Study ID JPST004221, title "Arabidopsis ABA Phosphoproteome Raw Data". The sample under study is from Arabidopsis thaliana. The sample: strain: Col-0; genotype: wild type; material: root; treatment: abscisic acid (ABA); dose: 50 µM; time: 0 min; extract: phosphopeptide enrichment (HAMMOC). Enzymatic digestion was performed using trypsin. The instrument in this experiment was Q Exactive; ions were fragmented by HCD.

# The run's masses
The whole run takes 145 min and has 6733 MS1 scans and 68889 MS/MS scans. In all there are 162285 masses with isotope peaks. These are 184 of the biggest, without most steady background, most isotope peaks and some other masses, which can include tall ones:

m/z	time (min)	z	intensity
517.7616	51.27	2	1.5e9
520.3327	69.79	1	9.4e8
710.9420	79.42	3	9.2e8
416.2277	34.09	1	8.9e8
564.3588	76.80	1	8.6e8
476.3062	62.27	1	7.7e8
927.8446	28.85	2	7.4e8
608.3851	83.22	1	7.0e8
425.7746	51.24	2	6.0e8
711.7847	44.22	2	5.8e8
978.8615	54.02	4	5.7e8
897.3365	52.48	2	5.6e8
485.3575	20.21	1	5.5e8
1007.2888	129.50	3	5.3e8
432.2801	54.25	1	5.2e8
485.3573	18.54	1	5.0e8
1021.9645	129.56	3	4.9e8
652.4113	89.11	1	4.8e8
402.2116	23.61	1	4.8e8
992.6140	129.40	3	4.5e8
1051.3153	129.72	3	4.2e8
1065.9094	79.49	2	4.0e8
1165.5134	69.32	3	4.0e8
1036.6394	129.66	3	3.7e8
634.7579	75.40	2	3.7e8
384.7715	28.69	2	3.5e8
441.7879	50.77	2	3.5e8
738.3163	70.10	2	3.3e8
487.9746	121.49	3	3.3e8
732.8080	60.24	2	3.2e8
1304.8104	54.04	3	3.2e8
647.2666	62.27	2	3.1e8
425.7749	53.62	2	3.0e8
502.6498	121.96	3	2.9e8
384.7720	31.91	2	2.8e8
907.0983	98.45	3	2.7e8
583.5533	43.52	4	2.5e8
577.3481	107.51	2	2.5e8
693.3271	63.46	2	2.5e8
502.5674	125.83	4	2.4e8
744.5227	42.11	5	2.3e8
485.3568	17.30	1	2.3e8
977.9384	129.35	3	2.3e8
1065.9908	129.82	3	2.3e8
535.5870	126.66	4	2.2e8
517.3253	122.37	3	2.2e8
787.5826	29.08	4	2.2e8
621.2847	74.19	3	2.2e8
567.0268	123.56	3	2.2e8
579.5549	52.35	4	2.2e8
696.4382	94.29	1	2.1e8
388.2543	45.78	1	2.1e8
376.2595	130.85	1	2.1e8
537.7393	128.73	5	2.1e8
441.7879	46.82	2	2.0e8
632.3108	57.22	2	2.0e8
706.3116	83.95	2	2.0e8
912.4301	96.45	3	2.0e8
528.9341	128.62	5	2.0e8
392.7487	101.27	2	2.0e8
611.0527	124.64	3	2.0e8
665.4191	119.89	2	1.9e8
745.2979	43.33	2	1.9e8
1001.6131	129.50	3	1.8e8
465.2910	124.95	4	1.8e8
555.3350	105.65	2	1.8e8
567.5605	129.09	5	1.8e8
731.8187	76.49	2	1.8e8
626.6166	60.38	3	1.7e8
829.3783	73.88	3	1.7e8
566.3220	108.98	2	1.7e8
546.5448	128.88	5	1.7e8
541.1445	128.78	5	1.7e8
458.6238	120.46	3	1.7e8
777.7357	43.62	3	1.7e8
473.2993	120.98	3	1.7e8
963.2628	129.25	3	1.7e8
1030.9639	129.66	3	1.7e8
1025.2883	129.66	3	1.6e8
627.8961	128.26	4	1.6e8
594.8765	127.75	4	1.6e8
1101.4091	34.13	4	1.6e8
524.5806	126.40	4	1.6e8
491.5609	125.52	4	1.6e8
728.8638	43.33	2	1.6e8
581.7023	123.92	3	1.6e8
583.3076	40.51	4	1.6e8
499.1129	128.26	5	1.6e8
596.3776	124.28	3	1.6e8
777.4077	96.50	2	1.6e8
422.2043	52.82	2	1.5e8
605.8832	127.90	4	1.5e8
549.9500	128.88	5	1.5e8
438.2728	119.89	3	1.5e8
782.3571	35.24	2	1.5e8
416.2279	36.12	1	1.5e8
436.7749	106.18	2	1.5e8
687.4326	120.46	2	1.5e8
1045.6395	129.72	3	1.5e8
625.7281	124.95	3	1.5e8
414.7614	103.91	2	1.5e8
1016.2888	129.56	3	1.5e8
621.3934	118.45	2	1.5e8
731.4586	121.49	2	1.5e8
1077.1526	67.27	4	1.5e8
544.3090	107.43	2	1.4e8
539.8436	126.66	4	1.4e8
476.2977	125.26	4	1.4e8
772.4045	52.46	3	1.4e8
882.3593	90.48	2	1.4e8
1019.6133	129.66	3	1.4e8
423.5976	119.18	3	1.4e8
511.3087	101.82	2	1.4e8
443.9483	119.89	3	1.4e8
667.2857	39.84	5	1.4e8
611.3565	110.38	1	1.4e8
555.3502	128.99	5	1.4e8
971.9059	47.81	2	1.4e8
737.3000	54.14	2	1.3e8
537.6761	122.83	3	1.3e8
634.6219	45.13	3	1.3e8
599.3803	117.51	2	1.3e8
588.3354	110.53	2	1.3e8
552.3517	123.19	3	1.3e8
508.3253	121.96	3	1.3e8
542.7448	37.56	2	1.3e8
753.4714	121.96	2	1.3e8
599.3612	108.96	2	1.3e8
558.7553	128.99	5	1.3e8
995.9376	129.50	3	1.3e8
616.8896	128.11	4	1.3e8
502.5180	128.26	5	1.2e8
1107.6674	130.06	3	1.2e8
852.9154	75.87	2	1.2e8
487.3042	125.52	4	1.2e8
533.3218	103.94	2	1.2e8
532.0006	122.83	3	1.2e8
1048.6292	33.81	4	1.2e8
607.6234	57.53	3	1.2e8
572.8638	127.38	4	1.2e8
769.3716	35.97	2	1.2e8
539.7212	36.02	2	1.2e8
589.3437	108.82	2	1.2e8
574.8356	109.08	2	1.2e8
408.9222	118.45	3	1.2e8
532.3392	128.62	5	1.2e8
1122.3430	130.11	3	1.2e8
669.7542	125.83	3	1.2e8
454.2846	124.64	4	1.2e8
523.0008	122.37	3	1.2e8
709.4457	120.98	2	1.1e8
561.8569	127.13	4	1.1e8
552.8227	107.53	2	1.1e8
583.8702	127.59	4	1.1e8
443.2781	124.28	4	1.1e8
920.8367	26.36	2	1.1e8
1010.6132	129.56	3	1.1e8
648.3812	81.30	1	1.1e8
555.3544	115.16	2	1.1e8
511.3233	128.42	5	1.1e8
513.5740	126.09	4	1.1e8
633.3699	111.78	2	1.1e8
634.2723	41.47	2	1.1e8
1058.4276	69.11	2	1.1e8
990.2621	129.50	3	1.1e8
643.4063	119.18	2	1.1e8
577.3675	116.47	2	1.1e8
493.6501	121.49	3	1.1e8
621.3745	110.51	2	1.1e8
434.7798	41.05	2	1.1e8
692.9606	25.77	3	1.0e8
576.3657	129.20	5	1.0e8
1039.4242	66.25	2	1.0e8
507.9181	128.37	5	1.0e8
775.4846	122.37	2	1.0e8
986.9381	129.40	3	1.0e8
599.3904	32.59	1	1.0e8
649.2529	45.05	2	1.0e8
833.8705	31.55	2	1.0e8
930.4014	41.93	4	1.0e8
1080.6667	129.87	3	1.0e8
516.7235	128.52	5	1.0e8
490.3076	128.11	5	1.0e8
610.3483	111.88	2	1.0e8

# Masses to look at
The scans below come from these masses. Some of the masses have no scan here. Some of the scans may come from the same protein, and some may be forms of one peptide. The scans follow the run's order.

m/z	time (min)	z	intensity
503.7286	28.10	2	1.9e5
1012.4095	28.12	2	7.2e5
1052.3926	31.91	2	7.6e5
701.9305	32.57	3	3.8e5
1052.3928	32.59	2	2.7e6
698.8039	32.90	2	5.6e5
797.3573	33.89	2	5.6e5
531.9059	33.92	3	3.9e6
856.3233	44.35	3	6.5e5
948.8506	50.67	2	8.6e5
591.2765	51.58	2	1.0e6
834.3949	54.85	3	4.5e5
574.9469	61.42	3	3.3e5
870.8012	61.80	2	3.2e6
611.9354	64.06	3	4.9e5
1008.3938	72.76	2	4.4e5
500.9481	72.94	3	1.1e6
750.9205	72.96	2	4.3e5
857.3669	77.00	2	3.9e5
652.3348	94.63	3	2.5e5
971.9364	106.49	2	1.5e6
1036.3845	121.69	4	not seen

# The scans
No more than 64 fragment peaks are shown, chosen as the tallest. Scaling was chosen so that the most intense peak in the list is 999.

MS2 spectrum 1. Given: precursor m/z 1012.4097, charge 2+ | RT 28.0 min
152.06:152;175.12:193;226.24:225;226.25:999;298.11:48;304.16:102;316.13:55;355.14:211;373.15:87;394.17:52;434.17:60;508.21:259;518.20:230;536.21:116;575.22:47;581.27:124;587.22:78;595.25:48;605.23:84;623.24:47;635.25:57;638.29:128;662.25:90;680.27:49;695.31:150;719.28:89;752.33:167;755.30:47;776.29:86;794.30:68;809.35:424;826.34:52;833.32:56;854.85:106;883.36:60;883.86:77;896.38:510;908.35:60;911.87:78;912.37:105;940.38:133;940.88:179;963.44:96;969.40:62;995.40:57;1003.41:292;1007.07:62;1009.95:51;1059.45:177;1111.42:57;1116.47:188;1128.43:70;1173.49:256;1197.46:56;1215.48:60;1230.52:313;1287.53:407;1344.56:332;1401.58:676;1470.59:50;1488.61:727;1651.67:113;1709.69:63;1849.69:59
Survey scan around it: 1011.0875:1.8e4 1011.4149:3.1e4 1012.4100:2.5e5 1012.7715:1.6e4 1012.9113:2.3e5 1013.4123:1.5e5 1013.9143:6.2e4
Peak annotations:
175.12 y1+ +R
304.16 y2+ +E
581.27 y5+ +GGY
638.29 y6+ +G
695.31 y7+ +G
752.33 y8+ +G
809.35 y9+ +G
896.38 y10+ +S
1059.45 y11+ +Y
1116.47 y12+ +G
1173.49 y13+ +G
1230.52 y14+ +G
1287.53 y15+ +G
1344.56 y16+ +G
1401.58 y17+ +G
1488.61 y18+ +S
1651.67 y19+ +Y
826.34 y19++
854.85 y20++ +G
883.36 y21++ +G
911.87 y22++ +G
940.38 y23++ +G
316.13 b5+
373.15 b6+ +G
536.21 b7+ +Y
623.24 b8+ +S
680.27 b9+ +G
794.30 b11+ +GG
908.35 b13+ +GG
1128.43 b15+ +GY
1215.48 b16+ +S
1849.69 b24+
1470.59 y18-H2O+
298.11 b5-H2O+
355.14 b6-H2O+
518.20 b7-H2O+
605.23 b8-H2O+
662.25 b9-H2O+
719.28 b10-H2O+
776.29 b11-H2O+
833.32 b12-H2O+
1197.46 b16-H2O+
508.21 a7+
595.25 a8+
1003.41 prec-H2O++
883.86 y21++ isotope
912.37 y22++ isotope
940.88 y23++ isotope
Interpretation: SGGGGGYSGGGGGGYSGGGGGGYER (0.99)
Source protein: Glycine-rich RNA-binding protein 8 (RBG8, Q03251)

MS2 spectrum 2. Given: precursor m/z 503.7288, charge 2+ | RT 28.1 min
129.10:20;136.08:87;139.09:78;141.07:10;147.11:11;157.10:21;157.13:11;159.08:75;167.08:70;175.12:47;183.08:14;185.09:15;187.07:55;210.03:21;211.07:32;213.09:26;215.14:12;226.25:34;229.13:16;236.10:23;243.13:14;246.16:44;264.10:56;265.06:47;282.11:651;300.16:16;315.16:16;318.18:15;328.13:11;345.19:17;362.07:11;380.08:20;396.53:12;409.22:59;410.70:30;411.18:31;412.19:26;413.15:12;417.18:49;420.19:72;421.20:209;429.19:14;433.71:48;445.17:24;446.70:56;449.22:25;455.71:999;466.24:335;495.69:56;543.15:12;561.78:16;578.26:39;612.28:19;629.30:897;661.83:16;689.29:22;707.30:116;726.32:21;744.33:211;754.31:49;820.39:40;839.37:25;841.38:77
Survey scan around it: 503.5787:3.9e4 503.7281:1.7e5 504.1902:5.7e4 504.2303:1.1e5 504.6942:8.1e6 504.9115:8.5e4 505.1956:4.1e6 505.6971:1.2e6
Peak annotations:
147.11 y1+ +K
318.18 y3+ +NG
449.22 y4+ +M
578.26 y5+ +E
707.30 y6+ +E
820.39 y7+ +I
410.70 y7++
187.07 b2+ +DA
300.16 b3+ +I
129.10 y1-H2O+
159.08 a2+
Interpretation: DAIEEMNGK (0.90)
Source protein: Glycine-rich RNA-binding protein 8 (RBG8, Q03251)

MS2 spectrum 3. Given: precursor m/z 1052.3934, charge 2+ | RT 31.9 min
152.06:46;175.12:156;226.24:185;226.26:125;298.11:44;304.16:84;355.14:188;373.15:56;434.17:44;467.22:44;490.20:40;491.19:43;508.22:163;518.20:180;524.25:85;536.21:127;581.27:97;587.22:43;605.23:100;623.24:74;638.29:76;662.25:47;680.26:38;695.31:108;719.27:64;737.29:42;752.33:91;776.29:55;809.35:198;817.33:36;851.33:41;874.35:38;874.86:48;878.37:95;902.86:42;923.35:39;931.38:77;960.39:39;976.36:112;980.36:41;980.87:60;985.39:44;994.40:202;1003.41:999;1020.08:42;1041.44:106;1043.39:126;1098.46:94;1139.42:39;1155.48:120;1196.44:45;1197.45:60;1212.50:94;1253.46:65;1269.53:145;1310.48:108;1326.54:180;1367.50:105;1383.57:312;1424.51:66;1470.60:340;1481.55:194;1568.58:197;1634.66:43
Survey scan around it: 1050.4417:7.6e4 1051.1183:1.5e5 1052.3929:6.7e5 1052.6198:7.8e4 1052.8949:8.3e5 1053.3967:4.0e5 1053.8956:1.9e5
Against scan 1, this peptide measures about 79.97 Da heavier. The peaks in common include that scan's b9+, y1+, y2+, y5+, y6+, y7+, y8+ and y9+. Shifted by that mass: scan 1's y10+ to 976.36, y11+ to 1139.42, y12+ to 1196.44, y13+ to 1253.46, y14+ to 1310.48.
Peak annotations:
175.12 y1+ +R
304.16 y2+ +E
467.22 y3+ +Y
524.25 y4+ +G
581.27 y5+ +G
638.29 y6+ +G
695.31 y7+ +G
752.33 y8+ +G
809.35 y9+ +G
976.36 y10+ +S[Phospho]
1139.42 y11+ +Y
1196.44 y12+ +G
1253.46 y13+ +G
1310.48 y14+ +G
1367.50 y15+ +G
1424.51 y16+ +G
1481.55 y17+ +G
1568.58 y18+ +S
923.35 y21++ +GGY
980.36 y23++ +GG
373.15 b6+
536.21 b7+ +Y
623.24 b8+ +S
680.26 b9+ +G
737.29 b10+ +G
851.33 b12+ +GG
878.37 y10-H3PO4+
1041.44 y11-H3PO4+
1098.46 y12-H3PO4+
1155.48 y13-H3PO4+
1212.50 y14-H3PO4+
1269.53 y15-H3PO4+
1326.54 y16-H3PO4+
1383.57 y17-H3PO4+
1470.60 y18-H3PO4+
817.33 y19-H3PO4++
874.35 y21-H3PO4++
902.86 y22-H3PO4++
931.38 y23-H3PO4++
298.11 b5-H2O+
355.14 b6-H2O+
518.20 b7-H2O+
605.23 b8-H2O+
662.25 b9-H2O+
719.27 b10-H2O+
776.29 b11-H2O+
1197.45 b16-H3PO4+
508.22 a7+
1003.41 prec-H3PO4++
1043.39 prec-H2O++
874.86 y21-H3PO4++ isotope
980.87 y23++ isotope
Interpretation: SGGGGGYSGGGGGGYS[Phospho]GGGGGGYER (0.99)
Source protein: Glycine-rich RNA-binding protein 8 (RBG8, Q03251)

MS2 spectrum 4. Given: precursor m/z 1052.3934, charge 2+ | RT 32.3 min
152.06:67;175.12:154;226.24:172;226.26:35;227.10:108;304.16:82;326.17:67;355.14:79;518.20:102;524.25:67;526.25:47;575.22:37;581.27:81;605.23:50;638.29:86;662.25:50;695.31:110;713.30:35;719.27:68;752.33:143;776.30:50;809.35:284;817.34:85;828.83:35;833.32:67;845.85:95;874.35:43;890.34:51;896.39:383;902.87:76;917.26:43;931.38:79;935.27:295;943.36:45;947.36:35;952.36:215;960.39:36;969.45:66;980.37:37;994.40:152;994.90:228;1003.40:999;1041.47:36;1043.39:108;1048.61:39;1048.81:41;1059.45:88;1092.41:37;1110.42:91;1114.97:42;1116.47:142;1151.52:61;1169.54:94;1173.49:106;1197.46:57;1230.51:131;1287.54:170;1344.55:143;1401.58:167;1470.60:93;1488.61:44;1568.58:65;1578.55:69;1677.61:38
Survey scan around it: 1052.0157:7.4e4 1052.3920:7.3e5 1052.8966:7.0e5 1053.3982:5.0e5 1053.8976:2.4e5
Same precursor as scan 3 and at about the same time. A modification may sit on another residue here, which would move the fragments between the two sites. Shared peaks include that scan's y4+, y5+, y6+, y7+, y8+, y9+, y18+ and y23++.
Peak annotations:
175.12 y1+ +R
304.16 y2+ +E
524.25 y4+ +GY
581.27 y5+ +G
638.29 y6+ +G
695.31 y7+ +G
752.33 y8+ +G
809.35 y9+ +G
896.39 y10+ +S
1059.45 y11+ +Y
1116.47 y12+ +G
1173.49 y13+ +G
1230.51 y14+ +G
1287.54 y15+ +G
1344.55 y16+ +G
1401.58 y17+ +G
1568.58 y18+ +S[Phospho]
980.37 y23++
1470.60 y18-H3PO4+
817.34 y19-H3PO4++
845.85 y20-H3PO4++
874.35 y21-H3PO4++
902.87 y22-H3PO4++
931.38 y23-H3PO4++
355.14 b6-H2O+
518.20 b7-H2O+
605.23 b8-H3PO4+
662.25 b9-H3PO4+
719.27 b10-H3PO4+
776.30 b11-H3PO4+
833.32 b12-H3PO4+
890.34 b13-H3PO4+
947.36 b14-H3PO4+
1110.42 b15-H3PO4+
1197.46 b16-H3PO4+
1003.40 prec-H3PO4++
1043.39 prec-H2O++
Interpretation: SGGGGGYS[Phospho]GGGGGGYSGGGGGGYER (0.99)
Source protein: Glycine-rich RNA-binding protein 8 (RBG8, Q03251)

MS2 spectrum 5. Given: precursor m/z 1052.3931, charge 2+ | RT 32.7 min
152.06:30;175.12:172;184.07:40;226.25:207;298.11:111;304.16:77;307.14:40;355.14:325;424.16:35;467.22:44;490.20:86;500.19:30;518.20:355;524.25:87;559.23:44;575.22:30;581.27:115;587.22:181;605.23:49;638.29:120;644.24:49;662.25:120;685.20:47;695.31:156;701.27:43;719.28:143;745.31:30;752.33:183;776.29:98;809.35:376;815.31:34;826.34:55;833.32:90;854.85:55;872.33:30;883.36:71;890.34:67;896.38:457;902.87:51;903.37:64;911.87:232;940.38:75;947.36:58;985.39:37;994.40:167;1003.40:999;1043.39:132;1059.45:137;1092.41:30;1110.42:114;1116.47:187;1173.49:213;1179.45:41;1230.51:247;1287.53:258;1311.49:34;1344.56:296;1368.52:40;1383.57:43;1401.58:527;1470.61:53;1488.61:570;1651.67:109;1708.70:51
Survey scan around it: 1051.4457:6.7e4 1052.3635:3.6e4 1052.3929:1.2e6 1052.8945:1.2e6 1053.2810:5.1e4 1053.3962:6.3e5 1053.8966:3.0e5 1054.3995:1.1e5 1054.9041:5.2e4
The same precursor as scan 3. A modification may sit on another residue here, which would move the fragments between the two sites. Shared peaks include that scan's y2+, y3+, y4+, y5+, y6+, y7+, y8+ and y9+.
Peak annotations:
175.12 y1+ +R
304.16 y2+ +E
467.22 y3+ +Y
524.25 y4+ +G
581.27 y5+ +G
638.29 y6+ +G
695.31 y7+ +G
752.33 y8+ +G
809.35 y9+ +G
896.38 y10+ +S
1059.45 y11+ +Y
1116.47 y12+ +G
1173.49 y13+ +G
1230.51 y14+ +G
1287.53 y15+ +G
1344.56 y16+ +G
1401.58 y17+ +G
1488.61 y18+ +S
1651.67 y19+ +Y
826.34 y19++
1708.70 y20+ +G
854.85 y20++
883.36 y21++ +G
911.87 y22++ +G
940.38 y23++ +G
1383.57 y17-H2O+
1470.61 y18-H2O+
902.87 y22-H2O++
184.07 b3-H3PO4+
298.11 b5-H3PO4+
355.14 b6-H3PO4+
518.20 b7-H3PO4+
605.23 b8-H3PO4+
685.20 b8-H2O+
662.25 b9-H3PO4+
719.28 b10-H3PO4+
776.29 b11-H3PO4+
833.32 b12-H3PO4+
890.34 b13-H3PO4+
947.36 b14-H3PO4+
1110.42 b15-H3PO4+
1311.49 b18-H3PO4+
1368.52 b19-H3PO4+
1003.40 prec-H3PO4++
1043.39 prec-H2O++
903.37 y22-H2O++ isotope
Interpretation: S[Phospho]GGGGGYSGGGGGGYSGGGGGGYER (0.99)
Source protein: Glycine-rich RNA-binding protein 8 (RBG8, Q03251)

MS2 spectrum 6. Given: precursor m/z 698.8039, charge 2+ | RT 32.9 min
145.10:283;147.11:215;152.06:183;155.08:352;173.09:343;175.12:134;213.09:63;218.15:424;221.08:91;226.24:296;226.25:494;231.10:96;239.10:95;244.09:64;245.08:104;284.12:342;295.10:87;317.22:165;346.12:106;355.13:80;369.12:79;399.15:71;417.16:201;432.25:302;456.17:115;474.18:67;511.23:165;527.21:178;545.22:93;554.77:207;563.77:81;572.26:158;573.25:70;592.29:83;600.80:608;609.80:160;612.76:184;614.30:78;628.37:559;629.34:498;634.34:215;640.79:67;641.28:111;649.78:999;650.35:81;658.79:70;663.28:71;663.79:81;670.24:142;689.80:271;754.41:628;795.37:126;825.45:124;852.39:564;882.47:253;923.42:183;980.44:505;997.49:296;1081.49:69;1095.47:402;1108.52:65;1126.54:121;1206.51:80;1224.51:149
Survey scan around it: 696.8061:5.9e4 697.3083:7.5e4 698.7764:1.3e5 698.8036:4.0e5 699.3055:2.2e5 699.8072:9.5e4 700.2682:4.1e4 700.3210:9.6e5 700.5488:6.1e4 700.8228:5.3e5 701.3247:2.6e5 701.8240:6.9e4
Peak annotations:
147.11 y1+ +K
218.15 y2+ +A
317.22 y3+ +V
432.25 y4+ +D
628.37 y6+ +PV
795.37 y7+ +S[Phospho]
852.39 y8+ +G
923.42 y9+ +A
980.44 y10+ +G
1095.47 y11+ +D
1224.51 y12+ +E
612.76 y12++
663.28 y13++ +T
173.09 b2+ +AT
417.16 b4+ +ED
474.18 b5+ +G
545.22 b6+ +A
754.41 y8-H3PO4+
825.45 y9-H3PO4+
882.47 y10-H3PO4+
997.49 y11-H3PO4+
1126.54 y12-H3PO4+
1206.51 y12-H2O+
563.77 y12-H3PO4++
614.30 y13-H3PO4++
155.08 b2-H2O+
284.12 b3-H2O+
399.15 b4-H2O+
456.17 b5-H2O+
527.21 b6-H2O+
1081.49 b12-H3PO4+
145.10 a2+
689.80 prec-H2O++
213.09 int(TE-H2O)
231.10 int(TE)
244.09 int(DGA)
245.08 int(ED)
346.12 int(TED)
663.79 y13++ isotope
Interpretation: ATEDGAGS[Phospho]PVDVAK (0.99)
Source protein: Protein KAKU4 (KAKU4, Q949W6)

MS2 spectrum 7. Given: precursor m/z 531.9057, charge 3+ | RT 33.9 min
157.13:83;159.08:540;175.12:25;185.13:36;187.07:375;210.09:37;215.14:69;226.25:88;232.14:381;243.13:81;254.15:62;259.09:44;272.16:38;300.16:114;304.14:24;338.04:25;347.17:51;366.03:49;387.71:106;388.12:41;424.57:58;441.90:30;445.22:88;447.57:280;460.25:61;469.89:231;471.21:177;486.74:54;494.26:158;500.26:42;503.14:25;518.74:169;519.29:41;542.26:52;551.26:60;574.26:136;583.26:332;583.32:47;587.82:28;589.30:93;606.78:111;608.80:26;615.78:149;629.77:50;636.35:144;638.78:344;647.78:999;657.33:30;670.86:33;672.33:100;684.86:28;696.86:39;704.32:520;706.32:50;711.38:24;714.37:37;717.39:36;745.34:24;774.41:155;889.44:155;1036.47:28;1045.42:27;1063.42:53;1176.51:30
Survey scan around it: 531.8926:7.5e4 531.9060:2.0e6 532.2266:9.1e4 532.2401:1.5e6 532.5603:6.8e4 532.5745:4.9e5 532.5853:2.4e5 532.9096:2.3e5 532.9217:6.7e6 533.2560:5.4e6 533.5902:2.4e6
Against scan 2, this peptide measures about 587.25 Da heavier. Recurring here: scan 2's b2+ and b3+. Shifted by that mass, divided by the ion's charge: scan 2's y4+ to 1036.47 (y9+ here), y7++ to 704.32 (y12++ here).
Peak annotations:
175.12 y1+ +R
232.14 y2+ +G
347.17 y3+ +D
460.25 y4+ +L
589.30 y5+ +E
717.39 y6+ +K
774.41 y7+ +G
387.71 y7++
889.44 y8+ +N[Deamidated]
445.22 y8++
1036.47 y9+ +M[Oxidation]
518.74 y9++
583.26 y10++ +E
647.78 y11++ +E
704.32 y12++ +I
469.89 y12+++
187.07 b2+ +DA
300.16 b3+ +I
486.74 y9-CH4SO++
551.26 y10-CH4SO++
574.26 y10-H2O++
615.78 y11-CH4SO++
638.78 y11-H2O++
672.33 y12-CH4SO++
159.08 a2+
272.16 a3+
157.13 int(AI-CO)
185.13 int(AI)
215.14 int(IE-CO)
243.13 int(IE)
259.09 int(EE)
Interpretation: DAIEEM[Oxidation]N[Deamidated]GKELDGR (0.99)
Source protein: Glycine-rich RNA-binding protein 8 (RBG8, Q03251)

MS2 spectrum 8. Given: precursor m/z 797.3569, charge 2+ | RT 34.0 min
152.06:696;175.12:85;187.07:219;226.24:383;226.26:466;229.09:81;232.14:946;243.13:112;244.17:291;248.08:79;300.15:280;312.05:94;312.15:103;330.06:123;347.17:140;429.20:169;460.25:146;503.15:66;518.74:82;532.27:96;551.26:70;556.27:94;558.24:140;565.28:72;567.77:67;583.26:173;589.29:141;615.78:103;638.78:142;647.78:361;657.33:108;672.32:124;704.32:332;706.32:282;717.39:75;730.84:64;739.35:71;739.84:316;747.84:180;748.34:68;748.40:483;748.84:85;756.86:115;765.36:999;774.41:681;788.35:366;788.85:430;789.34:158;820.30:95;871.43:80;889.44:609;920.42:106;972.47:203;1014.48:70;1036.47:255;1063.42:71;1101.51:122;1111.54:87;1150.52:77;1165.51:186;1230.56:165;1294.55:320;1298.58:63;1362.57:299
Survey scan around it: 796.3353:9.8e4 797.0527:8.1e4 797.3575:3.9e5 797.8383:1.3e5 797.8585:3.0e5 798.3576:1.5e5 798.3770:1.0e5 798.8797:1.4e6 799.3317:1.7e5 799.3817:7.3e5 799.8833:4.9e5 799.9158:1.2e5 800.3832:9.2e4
Same neutral mass as scan 7, at another charge and at about the same time. The peaks in common include scan 7's y6+, y7+, y8+, y9+, y9++, y10++, y11++ and y12++.
Peak annotations:
175.12 y1+ +R
232.14 y2+ +G
347.17 y3+ +D
460.25 y4+ +L
589.29 y5+ +E
717.39 y6+ +K
774.41 y7+ +G
889.44 y8+ +N[Deamidated]
1036.47 y9+ +M[Oxidation]
518.74 y9++
1165.51 y10+ +E
583.26 y10++
1294.55 y11+ +E
647.78 y11++
704.32 y12++ +I
739.84 y13++ +A
187.07 b2+ +DA
300.15 b3+ +I
429.20 b4+ +E
558.24 b5+ +E
820.30 b7+ +M[Oxidation]N[Deamidated]
1362.57 b12+
871.43 y8-H2O+
972.47 y9-CH4SO+
1101.51 y10-CH4SO+
551.26 y10-CH4SO++
1230.56 y11-CH4SO+
615.78 y11-CH4SO++
638.78 y11-H2O++
672.32 y12-CH4SO++
730.84 y13-H2O++
1298.58 b12-CH4SO+
765.36 prec-CH4SO++
788.35 prec-H2O++
788.85 prec-NH3++
243.13 int(IE)
Interpretation: DAIEEM[Oxidation]N[Deamidated]GKELDGR (0.99)
Source protein: Glycine-rich RNA-binding protein 8 (RBG8, Q03251)

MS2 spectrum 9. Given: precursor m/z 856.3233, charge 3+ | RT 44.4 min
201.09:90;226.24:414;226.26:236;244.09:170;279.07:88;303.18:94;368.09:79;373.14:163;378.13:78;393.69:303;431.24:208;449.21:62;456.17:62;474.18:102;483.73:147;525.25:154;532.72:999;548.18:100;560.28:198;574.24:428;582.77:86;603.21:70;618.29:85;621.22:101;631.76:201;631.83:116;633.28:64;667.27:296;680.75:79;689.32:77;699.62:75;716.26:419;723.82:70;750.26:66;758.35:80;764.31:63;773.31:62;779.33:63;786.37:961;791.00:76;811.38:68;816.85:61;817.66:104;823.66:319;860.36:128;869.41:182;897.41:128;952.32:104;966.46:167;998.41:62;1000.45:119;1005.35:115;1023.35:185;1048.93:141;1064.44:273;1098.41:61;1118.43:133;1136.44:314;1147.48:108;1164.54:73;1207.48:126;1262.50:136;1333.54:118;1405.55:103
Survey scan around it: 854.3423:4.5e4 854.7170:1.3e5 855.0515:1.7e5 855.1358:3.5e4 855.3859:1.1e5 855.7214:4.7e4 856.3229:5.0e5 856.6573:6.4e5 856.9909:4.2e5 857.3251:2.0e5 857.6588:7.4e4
Peak annotations:
303.18 y2+ +QR
431.24 y3+ +Q
560.28 y4+ +E
689.32 y5+ +E
786.37 y6+ +P
393.69 y6++
1064.44 y8+ +PT[Phospho]
532.72 y8++
680.75 y10++ +DT[Phospho]
716.26 y11++ +A
244.09 b3+ +GDA
373.14 b4+ +E
474.18 b5+ +T
621.22 b6+ +M[Oxidation]
750.26 b7+ +E
952.32 b9+ +SD
1023.35 b10+ +A
1136.44 b11+ +I
1207.48 b12+ +A
869.41 y7-H3PO4+
966.46 y8-H3PO4+
483.73 y8-H3PO4++
1147.48 y9-H3PO4+
574.24 y9-H3PO4++
1262.50 y10-H3PO4+
631.76 y10-H3PO4++
1333.54 y11-H3PO4+
667.27 y11-H3PO4++
723.82 y12-H3PO4++
816.85 y14-H3PO4++
860.36 y15-H3PO4++
998.41 y17-H3PO4++
1048.93 y18-H3PO4++
456.17 b5-H2O+
603.21 b6-H2O+
1005.35 b10-H2O+
1118.43 b11-H2O+
1405.55 b14-H3PO4+
823.66 prec-H3PO4+++
201.09 int(AE)
279.07 int(T[Phospho]P)
368.09 int(ADT[Phospho])
378.13 int(ETM[Oxidation])
Interpretation: GDAETM[Oxidation]ESDAIADT[Phospho]PT[Phospho]PEEQQR (0.99)
Source protein: THO complex subunit 1 (THO1, Q93VM9)

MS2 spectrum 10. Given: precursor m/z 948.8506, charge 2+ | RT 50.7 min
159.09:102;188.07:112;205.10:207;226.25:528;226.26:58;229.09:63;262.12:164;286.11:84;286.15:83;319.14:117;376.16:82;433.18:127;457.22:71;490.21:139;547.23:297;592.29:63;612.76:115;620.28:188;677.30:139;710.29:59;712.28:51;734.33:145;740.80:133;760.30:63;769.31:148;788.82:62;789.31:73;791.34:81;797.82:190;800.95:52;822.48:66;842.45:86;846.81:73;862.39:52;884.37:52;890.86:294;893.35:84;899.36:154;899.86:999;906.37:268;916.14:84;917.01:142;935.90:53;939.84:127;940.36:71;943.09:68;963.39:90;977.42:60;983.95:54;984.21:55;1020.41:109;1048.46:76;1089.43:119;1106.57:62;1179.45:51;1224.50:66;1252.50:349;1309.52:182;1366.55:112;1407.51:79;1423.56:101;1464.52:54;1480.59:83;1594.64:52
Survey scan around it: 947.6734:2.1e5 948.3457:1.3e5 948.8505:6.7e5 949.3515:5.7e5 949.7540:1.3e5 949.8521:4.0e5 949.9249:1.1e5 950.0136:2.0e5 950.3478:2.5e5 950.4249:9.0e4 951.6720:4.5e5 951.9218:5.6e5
Peak annotations:
205.10 y1+ +W
262.12 y2+ +G
319.14 y3+ +G
376.16 y4+ +G
433.18 y5+ +G
490.21 y6+ +G
547.23 y7+ +G
710.29 y8+ +Y
286.15 b2+ +RE
457.22 b5+ +GGG
620.28 b6+ +Y
677.30 b7+ +G
734.33 b8+ +G
791.34 b9+ +G
906.37 b10+ +D
963.39 b11+ +G
1020.41 b12+ +G
1464.52 b16+
846.81 b20++
893.35 y11-H3PO4+
1179.45 y15-H3PO4+
1089.43 b13-H3PO4+
1252.50 b14-H3PO4+
1309.52 b15-H3PO4+
1366.55 b16-H3PO4+
1423.56 b17-H3PO4+
712.28 b17-H3PO4++
1480.59 b18-H3PO4+
740.80 b18-H3PO4++
769.31 b19-H3PO4++
1594.64 b20-H3PO4+
797.82 b20-H3PO4++
592.29 a6+
899.86 prec-H3PO4++
939.84 prec-H2O++
229.09 int(GGGG)
159.09 imm. W
Interpretation: REGGGYGGGDGGS[Phospho]YGGGGGGW (0.99)
Source protein: Glycine-rich RNA-binding protein 8 (RBG8, Q03251)

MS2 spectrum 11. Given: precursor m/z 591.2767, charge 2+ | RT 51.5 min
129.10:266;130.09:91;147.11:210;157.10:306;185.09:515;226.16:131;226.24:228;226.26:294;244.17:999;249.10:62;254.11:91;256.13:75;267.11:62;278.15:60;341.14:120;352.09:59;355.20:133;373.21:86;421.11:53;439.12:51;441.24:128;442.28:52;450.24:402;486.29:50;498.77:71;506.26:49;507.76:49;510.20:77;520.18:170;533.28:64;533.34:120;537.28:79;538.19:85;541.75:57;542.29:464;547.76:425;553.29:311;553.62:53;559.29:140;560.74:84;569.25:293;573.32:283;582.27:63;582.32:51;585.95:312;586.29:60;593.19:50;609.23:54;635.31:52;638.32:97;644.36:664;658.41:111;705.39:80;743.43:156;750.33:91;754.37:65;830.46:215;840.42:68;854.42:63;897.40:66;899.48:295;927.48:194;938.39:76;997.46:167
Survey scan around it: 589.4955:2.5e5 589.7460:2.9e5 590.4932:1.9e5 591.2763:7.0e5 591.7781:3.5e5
Peak annotations:
147.11 y1+ +K
244.17 y2+ +P
373.21 y3+ +E
486.29 y4+ +L
573.32 y5+ +S
644.36 y6+ +A
743.43 y7+ +V
830.46 y8+ +S
997.46 y9+ +S[Phospho]
547.76 y10++ +P
185.09 b2+ +SP
352.09 b3+ +S[Phospho]
439.12 b4+ +S
538.19 b5+ +V
609.23 b6+ +A
938.39 b9+ +SLE
129.10 y1-H2O+
130.09 y1-NH3+
226.16 y2-H2O+
355.20 y3-H2O+
899.48 y9-H3PO4+
450.24 y9-H3PO4++
498.77 y10-H3PO4++
254.11 b3-H3PO4+
341.14 b4-H3PO4+
421.11 b4-H2O+
520.18 b5-H2O+
840.42 b9-H3PO4+
157.10 a2+
510.20 a5+
542.29 prec-H3PO4++
582.27 prec-H2O++
Interpretation: SPS[Phospho]SVASLEPK (0.99)
Source protein: Protein KAKU4 (KAKU4, Q949W6)

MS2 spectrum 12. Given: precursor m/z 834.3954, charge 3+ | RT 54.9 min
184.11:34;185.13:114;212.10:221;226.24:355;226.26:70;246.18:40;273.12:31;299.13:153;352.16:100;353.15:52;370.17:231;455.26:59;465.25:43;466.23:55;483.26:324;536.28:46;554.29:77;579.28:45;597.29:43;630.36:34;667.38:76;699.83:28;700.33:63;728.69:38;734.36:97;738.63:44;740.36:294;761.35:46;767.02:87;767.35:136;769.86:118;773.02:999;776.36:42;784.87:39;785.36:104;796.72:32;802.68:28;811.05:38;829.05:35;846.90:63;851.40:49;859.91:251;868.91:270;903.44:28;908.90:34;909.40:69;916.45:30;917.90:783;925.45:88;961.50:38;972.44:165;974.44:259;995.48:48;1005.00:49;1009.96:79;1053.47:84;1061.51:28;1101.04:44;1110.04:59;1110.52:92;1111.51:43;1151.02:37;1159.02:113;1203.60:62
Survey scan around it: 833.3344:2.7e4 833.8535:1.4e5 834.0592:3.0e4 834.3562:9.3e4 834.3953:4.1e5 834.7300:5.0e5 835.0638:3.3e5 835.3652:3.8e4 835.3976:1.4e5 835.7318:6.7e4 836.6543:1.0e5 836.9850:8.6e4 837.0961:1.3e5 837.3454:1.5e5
Peak annotations:
246.18 y2+ +VK
630.36 y6+
961.50 y9+ +TTE
1203.60 y11+ +NQ
917.90 y16++
974.44 y17++ +I
1009.96 y18++ +A
1053.47 y19++ +S
1159.02 y21++ +PN
773.02 y21+++
185.13 b2+ +AL
483.26 b5+ +PNS
554.29 b6+ +A
667.38 b7+ +I
769.86 y14-H3PO4++
868.91 y16-H3PO4++
908.90 y16-H2O++
909.40 y16-NH3++
925.45 y17-H3PO4++
1061.51 y20-H3PO4++
1110.04 y21-H3PO4++
465.25 b5-H2O+
466.23 b5-NH3+
536.28 b6-H2O+
455.26 a5+
184.11 int(PN-CO)
212.10 int(PN)
273.12 int(NSA)
299.13 int(PNS)
370.17 int(PNSA)
Interpretation: ALPNSAIPTS[Phospho]EHNQTTEANQAVK (0.95)
Source protein: Protein KAKU4 (KAKU4, Q949W6)

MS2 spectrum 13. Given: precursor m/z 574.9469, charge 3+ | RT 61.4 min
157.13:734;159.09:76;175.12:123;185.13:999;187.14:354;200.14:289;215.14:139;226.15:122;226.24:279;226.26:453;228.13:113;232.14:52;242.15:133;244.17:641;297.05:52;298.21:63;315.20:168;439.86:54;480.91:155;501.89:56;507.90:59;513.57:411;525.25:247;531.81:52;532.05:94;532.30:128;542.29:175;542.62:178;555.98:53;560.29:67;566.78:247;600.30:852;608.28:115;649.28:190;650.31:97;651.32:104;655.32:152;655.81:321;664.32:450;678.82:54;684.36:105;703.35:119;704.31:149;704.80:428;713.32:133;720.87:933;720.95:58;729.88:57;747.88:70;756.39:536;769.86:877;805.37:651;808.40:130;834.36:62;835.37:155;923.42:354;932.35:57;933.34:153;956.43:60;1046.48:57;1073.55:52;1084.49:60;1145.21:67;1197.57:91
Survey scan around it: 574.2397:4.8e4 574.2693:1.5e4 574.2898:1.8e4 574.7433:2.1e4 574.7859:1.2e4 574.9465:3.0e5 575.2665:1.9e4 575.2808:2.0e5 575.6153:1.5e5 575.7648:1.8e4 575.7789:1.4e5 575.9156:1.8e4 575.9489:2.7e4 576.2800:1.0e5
Peak annotations:
244.17 y2+ +PK
315.20 y3+ +A
1073.55 y10+
649.28 y12++ +GS[Phospho]
713.32 y13++ +Q
769.86 y14++ +L
513.57 y14+++
805.37 y15++ +A
185.13 b2+ +IA
298.21 b3+ +L
226.15 y2-H2O+
600.30 y12-H3PO4++
664.32 y13-H3PO4++
704.31 y13-H2O++
704.80 y13-NH3++
720.87 y14-H3PO4++
756.39 y15-H3PO4++
157.13 a2+
542.29 prec-H3PO4+++
242.15 int(LQ)
Interpretation: IALQGS[Phospho]GGDRELMAPK (0.90)
Source protein: Nuclear pore complex protein NUP62 (NUP62, Q8L7F7)

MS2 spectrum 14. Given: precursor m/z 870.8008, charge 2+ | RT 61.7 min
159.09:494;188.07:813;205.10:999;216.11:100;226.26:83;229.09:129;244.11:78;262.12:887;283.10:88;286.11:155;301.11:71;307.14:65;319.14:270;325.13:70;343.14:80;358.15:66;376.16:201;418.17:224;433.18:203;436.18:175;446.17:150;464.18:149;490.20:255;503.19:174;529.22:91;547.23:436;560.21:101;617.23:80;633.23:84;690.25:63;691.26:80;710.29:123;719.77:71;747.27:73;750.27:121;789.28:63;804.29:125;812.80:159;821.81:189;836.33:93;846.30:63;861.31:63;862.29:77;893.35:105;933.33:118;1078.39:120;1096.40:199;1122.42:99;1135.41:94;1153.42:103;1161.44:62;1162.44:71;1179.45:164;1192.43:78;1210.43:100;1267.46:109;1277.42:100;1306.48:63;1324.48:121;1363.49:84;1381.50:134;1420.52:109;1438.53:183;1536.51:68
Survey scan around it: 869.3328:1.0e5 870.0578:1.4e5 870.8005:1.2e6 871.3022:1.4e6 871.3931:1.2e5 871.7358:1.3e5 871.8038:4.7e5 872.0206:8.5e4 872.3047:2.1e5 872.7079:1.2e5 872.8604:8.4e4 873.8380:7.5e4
Against scan 10, this peptide measures about 156.10 Da lighter. Shared peaks include that scan's y1+, y2+, y3+, y4+, y5+, y6+, y7+ and y8+. Moved by the same mass: that scan's b5+ to 301.11 (b4+ here), b6+ to 464.18 (b5+ here), b10+ to 750.27 (b9+ here).
Peak annotations:
205.10 y1+ +W
262.12 y2+ +G
319.14 y3+ +G
376.16 y4+ +G
433.18 y5+ +G
490.20 y6+ +G
547.23 y7+ +G
710.29 y8+ +Y
1277.42 y15+
301.11 b4+
464.18 b5+ +Y
750.27 b9+
1536.51 b19+
244.11 y2-H2O+
358.15 y4-H2O+
836.33 y10-H3PO4+
893.35 y11-H3PO4+
1122.42 y14-H3PO4+
1179.45 y15-H3PO4+
283.10 b4-H2O+
446.17 b5-H2O+
503.19 b6-H2O+
560.21 b7-H2O+
617.23 b8-H2O+
789.28 b10-H2O+
846.30 b11-H2O+
933.33 b12-H3PO4+
1096.40 b13-H3PO4+
1153.42 b14-H3PO4+
1210.43 b15-H3PO4+
1267.46 b16-H3PO4+
1324.48 b17-H3PO4+
1381.50 b18-H3PO4+
1438.53 b19-H3PO4+
436.18 a5+
821.81 prec-H3PO4++
862.29 prec-NH3++
229.09 int(GGGG)
159.09 imm. W
Interpretation: EGGGYGGGDGGS[Phospho]YGGGGGGW (0.99)
Source protein: Glycine-rich RNA-binding protein 8 (RBG8, Q03251)

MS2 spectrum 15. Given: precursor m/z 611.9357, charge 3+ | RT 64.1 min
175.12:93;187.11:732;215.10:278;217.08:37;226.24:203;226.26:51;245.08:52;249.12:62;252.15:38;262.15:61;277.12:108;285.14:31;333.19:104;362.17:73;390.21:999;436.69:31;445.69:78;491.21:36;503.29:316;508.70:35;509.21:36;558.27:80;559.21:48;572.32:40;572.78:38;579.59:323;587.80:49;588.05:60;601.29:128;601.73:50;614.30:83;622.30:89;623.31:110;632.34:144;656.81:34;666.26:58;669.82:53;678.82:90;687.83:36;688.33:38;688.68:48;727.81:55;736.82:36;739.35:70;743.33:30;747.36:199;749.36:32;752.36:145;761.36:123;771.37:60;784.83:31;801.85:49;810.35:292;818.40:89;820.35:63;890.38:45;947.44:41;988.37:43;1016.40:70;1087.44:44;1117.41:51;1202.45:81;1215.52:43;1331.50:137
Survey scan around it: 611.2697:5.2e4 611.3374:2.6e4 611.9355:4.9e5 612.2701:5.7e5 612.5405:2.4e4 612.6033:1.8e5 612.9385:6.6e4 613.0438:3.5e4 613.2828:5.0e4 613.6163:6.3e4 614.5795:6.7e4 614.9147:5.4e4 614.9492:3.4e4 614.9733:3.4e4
Peak annotations:
175.12 y1+ +R
262.15 y2+ +S
333.19 y3+ +A
390.21 y4+ +G
503.29 y5+ +I
252.15 y5++
632.34 y6+ +E
747.36 y7+ +D
818.40 y8+ +A
947.44 y9+ +E
736.82 y13++
810.35 y14++ +F
215.10 b2+ +DV
362.17 b3+ +F
491.21 b4+ +E
1016.40 b8+
508.70 b8++
1087.44 b9+ +A
1202.45 b10+ +D
601.73 b10++
1331.50 b11+ +E
666.26 b11++
572.78 y11-H3PO4++
623.31 y12-H3PO4++
687.83 y13-H3PO4++
727.81 y13-H2O++
761.36 y14-H3PO4++
187.11 a2+
217.08 int(DE-CO)
245.08 int(DE)
249.12 int(FE-CO)
277.12 int(FE)
509.21 b8++ isotope
688.33 y13-H3PO4++ isotope
Interpretation: DVFETS[Phospho]KEADEIGASR (0.95)
Source protein: Protein KAKU4 (KAKU4, Q949W6)

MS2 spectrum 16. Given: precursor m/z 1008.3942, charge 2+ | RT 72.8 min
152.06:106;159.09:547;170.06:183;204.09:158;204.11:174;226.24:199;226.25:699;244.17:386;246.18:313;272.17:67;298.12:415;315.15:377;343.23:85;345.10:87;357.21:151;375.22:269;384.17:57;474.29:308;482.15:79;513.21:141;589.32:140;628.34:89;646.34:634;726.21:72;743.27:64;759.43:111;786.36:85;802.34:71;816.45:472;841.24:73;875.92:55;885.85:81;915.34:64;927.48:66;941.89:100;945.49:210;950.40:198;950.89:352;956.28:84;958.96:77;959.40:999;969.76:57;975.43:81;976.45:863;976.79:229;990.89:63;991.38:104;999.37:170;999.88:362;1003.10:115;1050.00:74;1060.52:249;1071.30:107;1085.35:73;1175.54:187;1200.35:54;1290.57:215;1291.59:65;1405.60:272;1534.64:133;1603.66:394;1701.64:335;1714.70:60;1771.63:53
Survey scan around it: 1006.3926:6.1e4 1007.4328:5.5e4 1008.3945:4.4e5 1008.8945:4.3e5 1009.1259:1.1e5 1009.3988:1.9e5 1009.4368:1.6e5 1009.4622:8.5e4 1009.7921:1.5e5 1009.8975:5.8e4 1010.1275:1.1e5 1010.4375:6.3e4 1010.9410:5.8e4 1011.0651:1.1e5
Peak annotations:
246.18 y2+ +VK
375.22 y3+ +E
474.29 y4+ +V
589.32 y5+ +D
646.34 y6+ +G
759.43 y7+ +L
816.45 y8+ +G
945.49 y9+ +E
1060.52 y10+ +D
1175.54 y11+ +D
1290.57 y12+ +D
1405.60 y13+ +D
1534.64 y14+ +E
1701.64 y15+ +S[Phospho]
915.34 y16++ +Q
315.15 b2+ +WQ
482.15 b3+ +S[Phospho]
726.21 b5+ +ED
841.24 b6+ +D
1071.30 b8+ +DD
1200.35 b9+ +E
357.21 y3-H2O+
927.48 y9-H2O+
1603.66 y15-H3PO4+
802.34 y15-H3PO4++
298.12 b2-NH3+
384.17 b3-H3PO4+
513.21 b4-H3PO4+
743.27 b6-H3PO4+
959.40 prec-H3PO4++
999.88 prec-NH3++
159.09 imm. W
Interpretation: WQS[Phospho]EDDDDEGLGDVEVK (0.99)
Source protein: Uncharacterized protein AT4g33690 (T16L1.180, O81886)

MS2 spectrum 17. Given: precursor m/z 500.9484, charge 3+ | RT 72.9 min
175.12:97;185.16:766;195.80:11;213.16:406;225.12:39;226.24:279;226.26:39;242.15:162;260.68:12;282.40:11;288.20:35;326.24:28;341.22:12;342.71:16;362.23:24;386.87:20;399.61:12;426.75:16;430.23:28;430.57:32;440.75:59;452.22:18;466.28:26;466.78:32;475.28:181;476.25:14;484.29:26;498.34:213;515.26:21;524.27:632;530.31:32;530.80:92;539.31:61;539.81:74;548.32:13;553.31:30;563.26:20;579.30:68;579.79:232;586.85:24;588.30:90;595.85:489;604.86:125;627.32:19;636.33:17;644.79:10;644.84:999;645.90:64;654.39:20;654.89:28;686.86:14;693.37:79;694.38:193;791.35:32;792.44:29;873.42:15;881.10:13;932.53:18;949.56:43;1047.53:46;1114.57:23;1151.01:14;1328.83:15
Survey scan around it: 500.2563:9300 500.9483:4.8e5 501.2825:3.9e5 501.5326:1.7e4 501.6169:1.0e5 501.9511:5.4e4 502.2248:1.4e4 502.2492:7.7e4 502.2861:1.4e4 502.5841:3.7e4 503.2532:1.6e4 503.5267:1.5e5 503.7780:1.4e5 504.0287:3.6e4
Peak annotations:
175.12 y1+ +R
288.20 y2+ +L
498.34 y4+ +PL
1047.53 y8+
524.27 y8++
588.30 y9++ +Q
644.84 y10++ +I
430.23 y10+++
694.38 y11++ +V
213.16 b2+ +LV
326.24 b3+ +I
362.23 y6-H3PO4++
426.75 y7-H3PO4++
949.56 y8-H3PO4+
475.28 y8-H3PO4++
515.26 y8-H2O++
539.31 y9-H3PO4++
579.30 y9-H2O++
579.79 y9-NH3++
595.85 y10-H3PO4++
636.33 y10-NH3++
185.16 a2+
242.15 int(IQ)
341.22 int(VIQ)
430.57 y10+++ isotope
539.81 y9-H3PO4++ isotope
Interpretation: LVIQPERS[Phospho]PLLR (0.99)
Source protein: Uncharacterized protein AT4g33690 (T16L1.180, O81886)

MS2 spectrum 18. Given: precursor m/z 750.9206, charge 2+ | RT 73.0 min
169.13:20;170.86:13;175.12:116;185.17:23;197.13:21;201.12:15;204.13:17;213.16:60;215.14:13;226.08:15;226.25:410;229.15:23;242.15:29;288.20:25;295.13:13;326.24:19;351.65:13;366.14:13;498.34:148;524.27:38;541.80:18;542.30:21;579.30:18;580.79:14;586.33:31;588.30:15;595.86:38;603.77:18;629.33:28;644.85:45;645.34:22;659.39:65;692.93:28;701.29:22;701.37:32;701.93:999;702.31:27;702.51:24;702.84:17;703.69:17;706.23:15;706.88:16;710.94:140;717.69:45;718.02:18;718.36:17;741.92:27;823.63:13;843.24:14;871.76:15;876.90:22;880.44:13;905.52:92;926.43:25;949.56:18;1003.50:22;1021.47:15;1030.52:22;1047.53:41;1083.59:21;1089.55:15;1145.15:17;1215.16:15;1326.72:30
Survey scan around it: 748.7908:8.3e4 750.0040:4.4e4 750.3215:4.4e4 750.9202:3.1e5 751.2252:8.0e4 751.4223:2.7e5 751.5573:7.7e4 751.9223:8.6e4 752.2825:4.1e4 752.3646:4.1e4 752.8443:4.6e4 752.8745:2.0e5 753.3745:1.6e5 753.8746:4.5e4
The same neutral mass as scan 17, in a different charge state and at about the same time. Recurring here: scan 17's b3+, y1+, y2+, y4+, y8+, y8++, y9++ and y10++.
Peak annotations:
175.12 y1+ +R
288.20 y2+ +L
498.34 y4+ +PL
1047.53 y8+
524.27 y8++
588.30 y9++ +Q
644.85 y10++ +I
213.16 b2+ +LV
326.24 b3+ +I
1003.50 b8+
1326.72 b11+ +PLL
949.56 y8-H3PO4+
1030.52 y8-NH3+
579.30 y9-H2O++
595.86 y10-H3PO4++
905.52 b8-H3PO4+
185.17 a2+
701.93 prec-H3PO4++
741.92 prec-H2O++
242.15 int(IQ)
Interpretation: LVIQPERS[Phospho]PLLR (0.99)
Source protein: Uncharacterized protein AT4g33690 (T16L1.180, O81886)

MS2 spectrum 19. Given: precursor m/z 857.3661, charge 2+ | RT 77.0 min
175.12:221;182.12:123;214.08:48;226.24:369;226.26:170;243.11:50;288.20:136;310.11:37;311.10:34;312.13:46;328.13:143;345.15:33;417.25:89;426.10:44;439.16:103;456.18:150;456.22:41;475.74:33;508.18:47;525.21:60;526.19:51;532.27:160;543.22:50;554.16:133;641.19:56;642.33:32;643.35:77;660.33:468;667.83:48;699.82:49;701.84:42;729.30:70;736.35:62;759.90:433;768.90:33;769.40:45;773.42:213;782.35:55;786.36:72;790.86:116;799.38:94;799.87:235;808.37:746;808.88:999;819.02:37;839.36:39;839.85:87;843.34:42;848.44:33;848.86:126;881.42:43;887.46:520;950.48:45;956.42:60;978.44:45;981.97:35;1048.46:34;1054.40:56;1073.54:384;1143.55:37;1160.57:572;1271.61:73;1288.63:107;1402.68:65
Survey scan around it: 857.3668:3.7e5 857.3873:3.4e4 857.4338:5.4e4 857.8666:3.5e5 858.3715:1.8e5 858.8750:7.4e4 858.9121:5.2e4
Peak annotations:
175.12 y1+ +R
288.20 y2+ +I
417.25 y3+ +E
532.27 y4+ +D
660.33 y5+ +Q
773.42 y6+ +I
887.46 y7+ +N
1073.54 y8+ +W
1160.57 y9+ +S
1288.63 y10+ +Q
1402.68 y11+ +N
701.84 y11++
426.10 b4+
554.16 b5+ +Q
641.19 b6+ +S
1054.40 b9+ +WNI
642.33 y5-H2O+
1271.61 y10-NH3+
736.35 y12-H3PO4++
214.08 b3-H3PO4+
328.13 b4-H3PO4+
456.18 b5-H3PO4+
543.22 b6-H3PO4+
729.30 b7-H3PO4+
843.34 b8-H3PO4+
956.42 b9-H3PO4+
808.37 prec-H3PO4++
243.11 int(NQ)
808.88 prec-H3PO4++ isotope
Interpretation: SGS[Phospho]NQSWNIQDEIR (0.85); S[Phospho]GSNQSWNIQDEIR (0.15)
The doubt is over which residue is modified.
Source protein: Protein KAKU4 (KAKU4, Q949W6)

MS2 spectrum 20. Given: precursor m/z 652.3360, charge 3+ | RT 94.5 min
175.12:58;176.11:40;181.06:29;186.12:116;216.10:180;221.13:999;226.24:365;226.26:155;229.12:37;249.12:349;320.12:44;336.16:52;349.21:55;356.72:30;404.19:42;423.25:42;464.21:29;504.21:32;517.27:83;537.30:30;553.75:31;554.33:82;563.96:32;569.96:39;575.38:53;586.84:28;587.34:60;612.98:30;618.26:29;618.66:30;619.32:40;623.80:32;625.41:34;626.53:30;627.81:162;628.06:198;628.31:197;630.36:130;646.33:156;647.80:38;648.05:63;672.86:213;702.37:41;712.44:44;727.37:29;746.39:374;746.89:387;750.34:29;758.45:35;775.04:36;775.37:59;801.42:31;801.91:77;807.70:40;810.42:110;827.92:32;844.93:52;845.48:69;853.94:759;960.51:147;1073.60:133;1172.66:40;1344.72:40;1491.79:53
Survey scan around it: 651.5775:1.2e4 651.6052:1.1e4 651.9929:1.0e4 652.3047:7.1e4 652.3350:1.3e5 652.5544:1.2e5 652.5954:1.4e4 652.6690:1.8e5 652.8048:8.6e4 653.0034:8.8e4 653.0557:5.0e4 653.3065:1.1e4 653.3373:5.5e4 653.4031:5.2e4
Peak annotations:
175.12 y1+ +R
404.19 y3+ +ND
517.27 y4+ +I
630.36 y5+ +I
758.45 y6+ +K
845.48 y7+ +S
423.25 y7++
960.51 y8+ +D
1073.60 y9+ +I
537.30 y9++
1172.66 y10+ +V
586.84 y10++
1344.72 y12+ +GD
672.86 y12++
1491.79 y13+ +F
746.39 y13++
810.42 y14++ +Q
853.94 y15++ +S
249.12 b2+ +TF
336.16 b3+ +S
464.21 b4+ +Q
801.42 y14-H2O++
801.91 y14-NH3++
844.93 y15-H2O++
221.13 a2+
646.33 prec-H2O+++
216.10 int(SQ)
229.12 int(ID)
320.12 int(FGD)
746.89 y13++ isotope
Interpretation: TFSQFGDVIDSKIINDR (0.99)
Source protein: Glycine-rich RNA-binding protein 8 (RBG8, Q03251)

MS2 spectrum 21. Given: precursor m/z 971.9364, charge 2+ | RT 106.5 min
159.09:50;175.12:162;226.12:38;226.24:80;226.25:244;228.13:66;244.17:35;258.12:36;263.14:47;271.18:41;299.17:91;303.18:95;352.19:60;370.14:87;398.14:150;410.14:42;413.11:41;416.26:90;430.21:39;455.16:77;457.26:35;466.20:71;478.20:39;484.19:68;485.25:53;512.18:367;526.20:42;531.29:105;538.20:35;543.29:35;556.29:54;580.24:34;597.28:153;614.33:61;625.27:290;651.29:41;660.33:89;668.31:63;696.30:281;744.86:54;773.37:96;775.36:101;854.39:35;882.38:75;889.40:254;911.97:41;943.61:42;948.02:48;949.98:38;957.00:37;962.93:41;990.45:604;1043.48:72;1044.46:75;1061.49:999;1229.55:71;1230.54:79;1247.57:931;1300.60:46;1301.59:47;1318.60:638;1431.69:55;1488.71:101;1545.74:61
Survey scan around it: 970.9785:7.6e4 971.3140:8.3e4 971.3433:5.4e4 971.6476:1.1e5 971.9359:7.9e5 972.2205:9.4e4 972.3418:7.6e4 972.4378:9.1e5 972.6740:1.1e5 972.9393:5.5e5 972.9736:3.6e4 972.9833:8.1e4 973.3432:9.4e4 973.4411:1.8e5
Peak annotations:
175.12 y1+ +R
303.18 y2+ +Q
416.26 y3+ +L
531.29 y4+ +D
660.33 y5+ +E
775.36 y6+ +D
889.40 y7+ +N
990.45 y8+ +T
1061.49 y9+ +A
1247.57 y10+ +W
1318.60 y11+ +A
1431.69 y12+ +L
1488.71 y13+ +G
744.86 y13++
1545.74 y14+ +G
773.37 y14++
398.14 b3+ +C[Trioxidation]FV
455.16 b4+ +G
512.18 b5+ +G
625.27 b6+ +L
696.30 b7+ +A
882.38 b8+ +W
1043.48 y9-H2O+
1044.46 y9-NH3+
1229.55 y10-H2O+
1230.54 y10-NH3+
1300.60 y11-H2O+
1301.59 y11-NH3+
651.29 y11-NH3++
370.14 a3+
484.19 a5+
668.31 a7+
854.39 a8+
962.93 prec-H2O++
228.13 int(GGL)
258.12 int(AW)
299.17 int(GGLA)
430.21 int(AWAT)
159.09 imm. W
Interpretation: C[Trioxidation]FVGGLAWATNDEDLQR (0.85); anything else (0.15)
Source protein: Glycine-rich RNA-binding protein 8 (RBG8, Q03251)

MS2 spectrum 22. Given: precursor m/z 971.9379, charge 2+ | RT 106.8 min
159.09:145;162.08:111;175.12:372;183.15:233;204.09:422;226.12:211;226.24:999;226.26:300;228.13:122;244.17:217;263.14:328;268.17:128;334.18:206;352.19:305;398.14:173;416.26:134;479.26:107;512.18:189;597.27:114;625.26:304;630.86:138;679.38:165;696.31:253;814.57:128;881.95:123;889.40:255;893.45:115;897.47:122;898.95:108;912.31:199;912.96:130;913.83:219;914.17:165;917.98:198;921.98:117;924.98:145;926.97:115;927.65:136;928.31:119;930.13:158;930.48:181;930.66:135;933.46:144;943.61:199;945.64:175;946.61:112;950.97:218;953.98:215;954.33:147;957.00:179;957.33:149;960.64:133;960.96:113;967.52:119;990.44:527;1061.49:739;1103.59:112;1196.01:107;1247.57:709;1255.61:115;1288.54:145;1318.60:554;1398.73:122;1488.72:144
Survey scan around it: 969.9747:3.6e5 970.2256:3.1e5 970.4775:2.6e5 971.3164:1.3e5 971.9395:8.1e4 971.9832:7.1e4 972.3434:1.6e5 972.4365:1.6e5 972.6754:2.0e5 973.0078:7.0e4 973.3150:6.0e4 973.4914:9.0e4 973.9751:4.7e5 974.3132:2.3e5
The same precursor as scan 21 and at about the same time. The peaks in common include scan 21's y1+, y3+, y7+, y8+, y9+, y10+, y11+ and y13+.
Peak annotations:
175.12 y1+ +R
416.26 y3+ +LQ
889.40 y7+
990.44 y8+ +T
1061.49 y9+ +A
1247.57 y10+ +W
1318.60 y11+ +A
1488.72 y13+ +GL
398.14 b3+ +C[Trioxidation]FV
512.18 b5+ +GG
625.26 b6+ +L
696.31 b7+ +A
597.27 a6+
228.13 int(GGL)
159.09 imm. W
Interpretation: C[Trioxidation]FVGGLAWATNDEDLQR (0.85); anything else (0.15)
Source protein: Glycine-rich RNA-binding protein 8 (RBG8, Q03251)

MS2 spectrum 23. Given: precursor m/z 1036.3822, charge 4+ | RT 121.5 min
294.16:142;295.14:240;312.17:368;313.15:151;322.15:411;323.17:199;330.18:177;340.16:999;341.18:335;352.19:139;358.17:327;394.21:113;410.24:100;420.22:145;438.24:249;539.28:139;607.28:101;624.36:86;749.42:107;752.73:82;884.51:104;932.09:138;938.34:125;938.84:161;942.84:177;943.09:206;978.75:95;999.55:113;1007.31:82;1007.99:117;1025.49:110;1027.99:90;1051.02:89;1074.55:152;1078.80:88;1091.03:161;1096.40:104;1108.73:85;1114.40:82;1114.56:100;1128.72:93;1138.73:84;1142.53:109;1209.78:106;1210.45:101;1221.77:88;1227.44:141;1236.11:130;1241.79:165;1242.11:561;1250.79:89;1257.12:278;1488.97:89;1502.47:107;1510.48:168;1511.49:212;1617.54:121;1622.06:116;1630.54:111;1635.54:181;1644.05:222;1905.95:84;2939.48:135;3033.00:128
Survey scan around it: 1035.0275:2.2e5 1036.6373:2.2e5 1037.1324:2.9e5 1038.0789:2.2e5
Peak annotations: none made
Interpretation: unknown

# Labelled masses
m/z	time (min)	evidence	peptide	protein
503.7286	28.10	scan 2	DAIEEMNGK	RBG8
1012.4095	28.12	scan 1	SGGGGGYSGGGGGGYSGGGGGGYER	RBG8
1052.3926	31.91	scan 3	SGGGGGYSGGGGGGYS[Phospho]GGGGGGYER	RBG8
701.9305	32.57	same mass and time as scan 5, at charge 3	S[Phospho]GGGGGYSGGGGGGYSGGGGGGYER	RBG8
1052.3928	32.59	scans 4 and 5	S[Phospho]GGGGGYSGGGGGGYSGGGGGGYER	RBG8
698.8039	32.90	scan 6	ATEDGAGS[Phospho]PVDVAK	KAKU4
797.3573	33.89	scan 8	DAIEEM[Oxidation]N[Deamidated]GKELDGR	RBG8
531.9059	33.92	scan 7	DAIEEM[Oxidation]N[Deamidated]GKELDGR	RBG8
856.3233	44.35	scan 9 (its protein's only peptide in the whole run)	GDAETM[Oxidation]ESDAIADT[Phospho]PT[Phospho]PEEQQR	THO1 (rests on one peptide)
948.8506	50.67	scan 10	REGGGYGGGDGGS[Phospho]YGGGGGGW	RBG8
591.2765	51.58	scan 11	SPS[Phospho]SVASLEPK	KAKU4
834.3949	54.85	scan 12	ALPNSAIPTS[Phospho]EHNQTTEANQAVK	KAKU4
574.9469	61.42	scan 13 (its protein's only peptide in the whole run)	IALQGS[Phospho]GGDRELMAPK	NUP62 (rests on one peptide)
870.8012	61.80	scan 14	EGGGYGGGDGGS[Phospho]YGGGGGGW	RBG8
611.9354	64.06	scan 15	DVFETS[Phospho]KEADEIGASR	KAKU4
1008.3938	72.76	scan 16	WQS[Phospho]EDDDDEGLGDVEVK	T16L1.180
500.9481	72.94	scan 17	LVIQPERS[Phospho]PLLR	T16L1.180
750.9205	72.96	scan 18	LVIQPERS[Phospho]PLLR	T16L1.180
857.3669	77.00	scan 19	SGS[Phospho]NQSWNIQDEIR (site uncertain)	KAKU4
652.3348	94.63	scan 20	TFSQFGDVIDSKIINDR	RBG8
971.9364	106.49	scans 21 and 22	C[Trioxidation]FVGGLAWATNDEDLQR	RBG8
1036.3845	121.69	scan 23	unknown	-

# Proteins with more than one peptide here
- Scans 1, 2, 3, 4, 5, 7, 8, 10, 14, 20, 21 and 22: 7 peptides of Glycine-rich RNA-binding protein 8 (RBG8, Q03251). These scans cover residues 8-41, 62-75, 103-127 and 149-169 of its 169 residues.
- Scans 6, 11, 12, 15 and 19: 5 peptides of Protein KAKU4 (KAKU4, Q949W6). These scans cover residues 205-218, 266-279, 292-302, 333-355 and 437-452 of its 485 residues.
- Scans 16, 17 and 18: 2 peptides of Uncharacterized protein AT4g33690 (T16L1.180, O81886). These scans cover residues 129-145 and 221-232 of its 281 residues.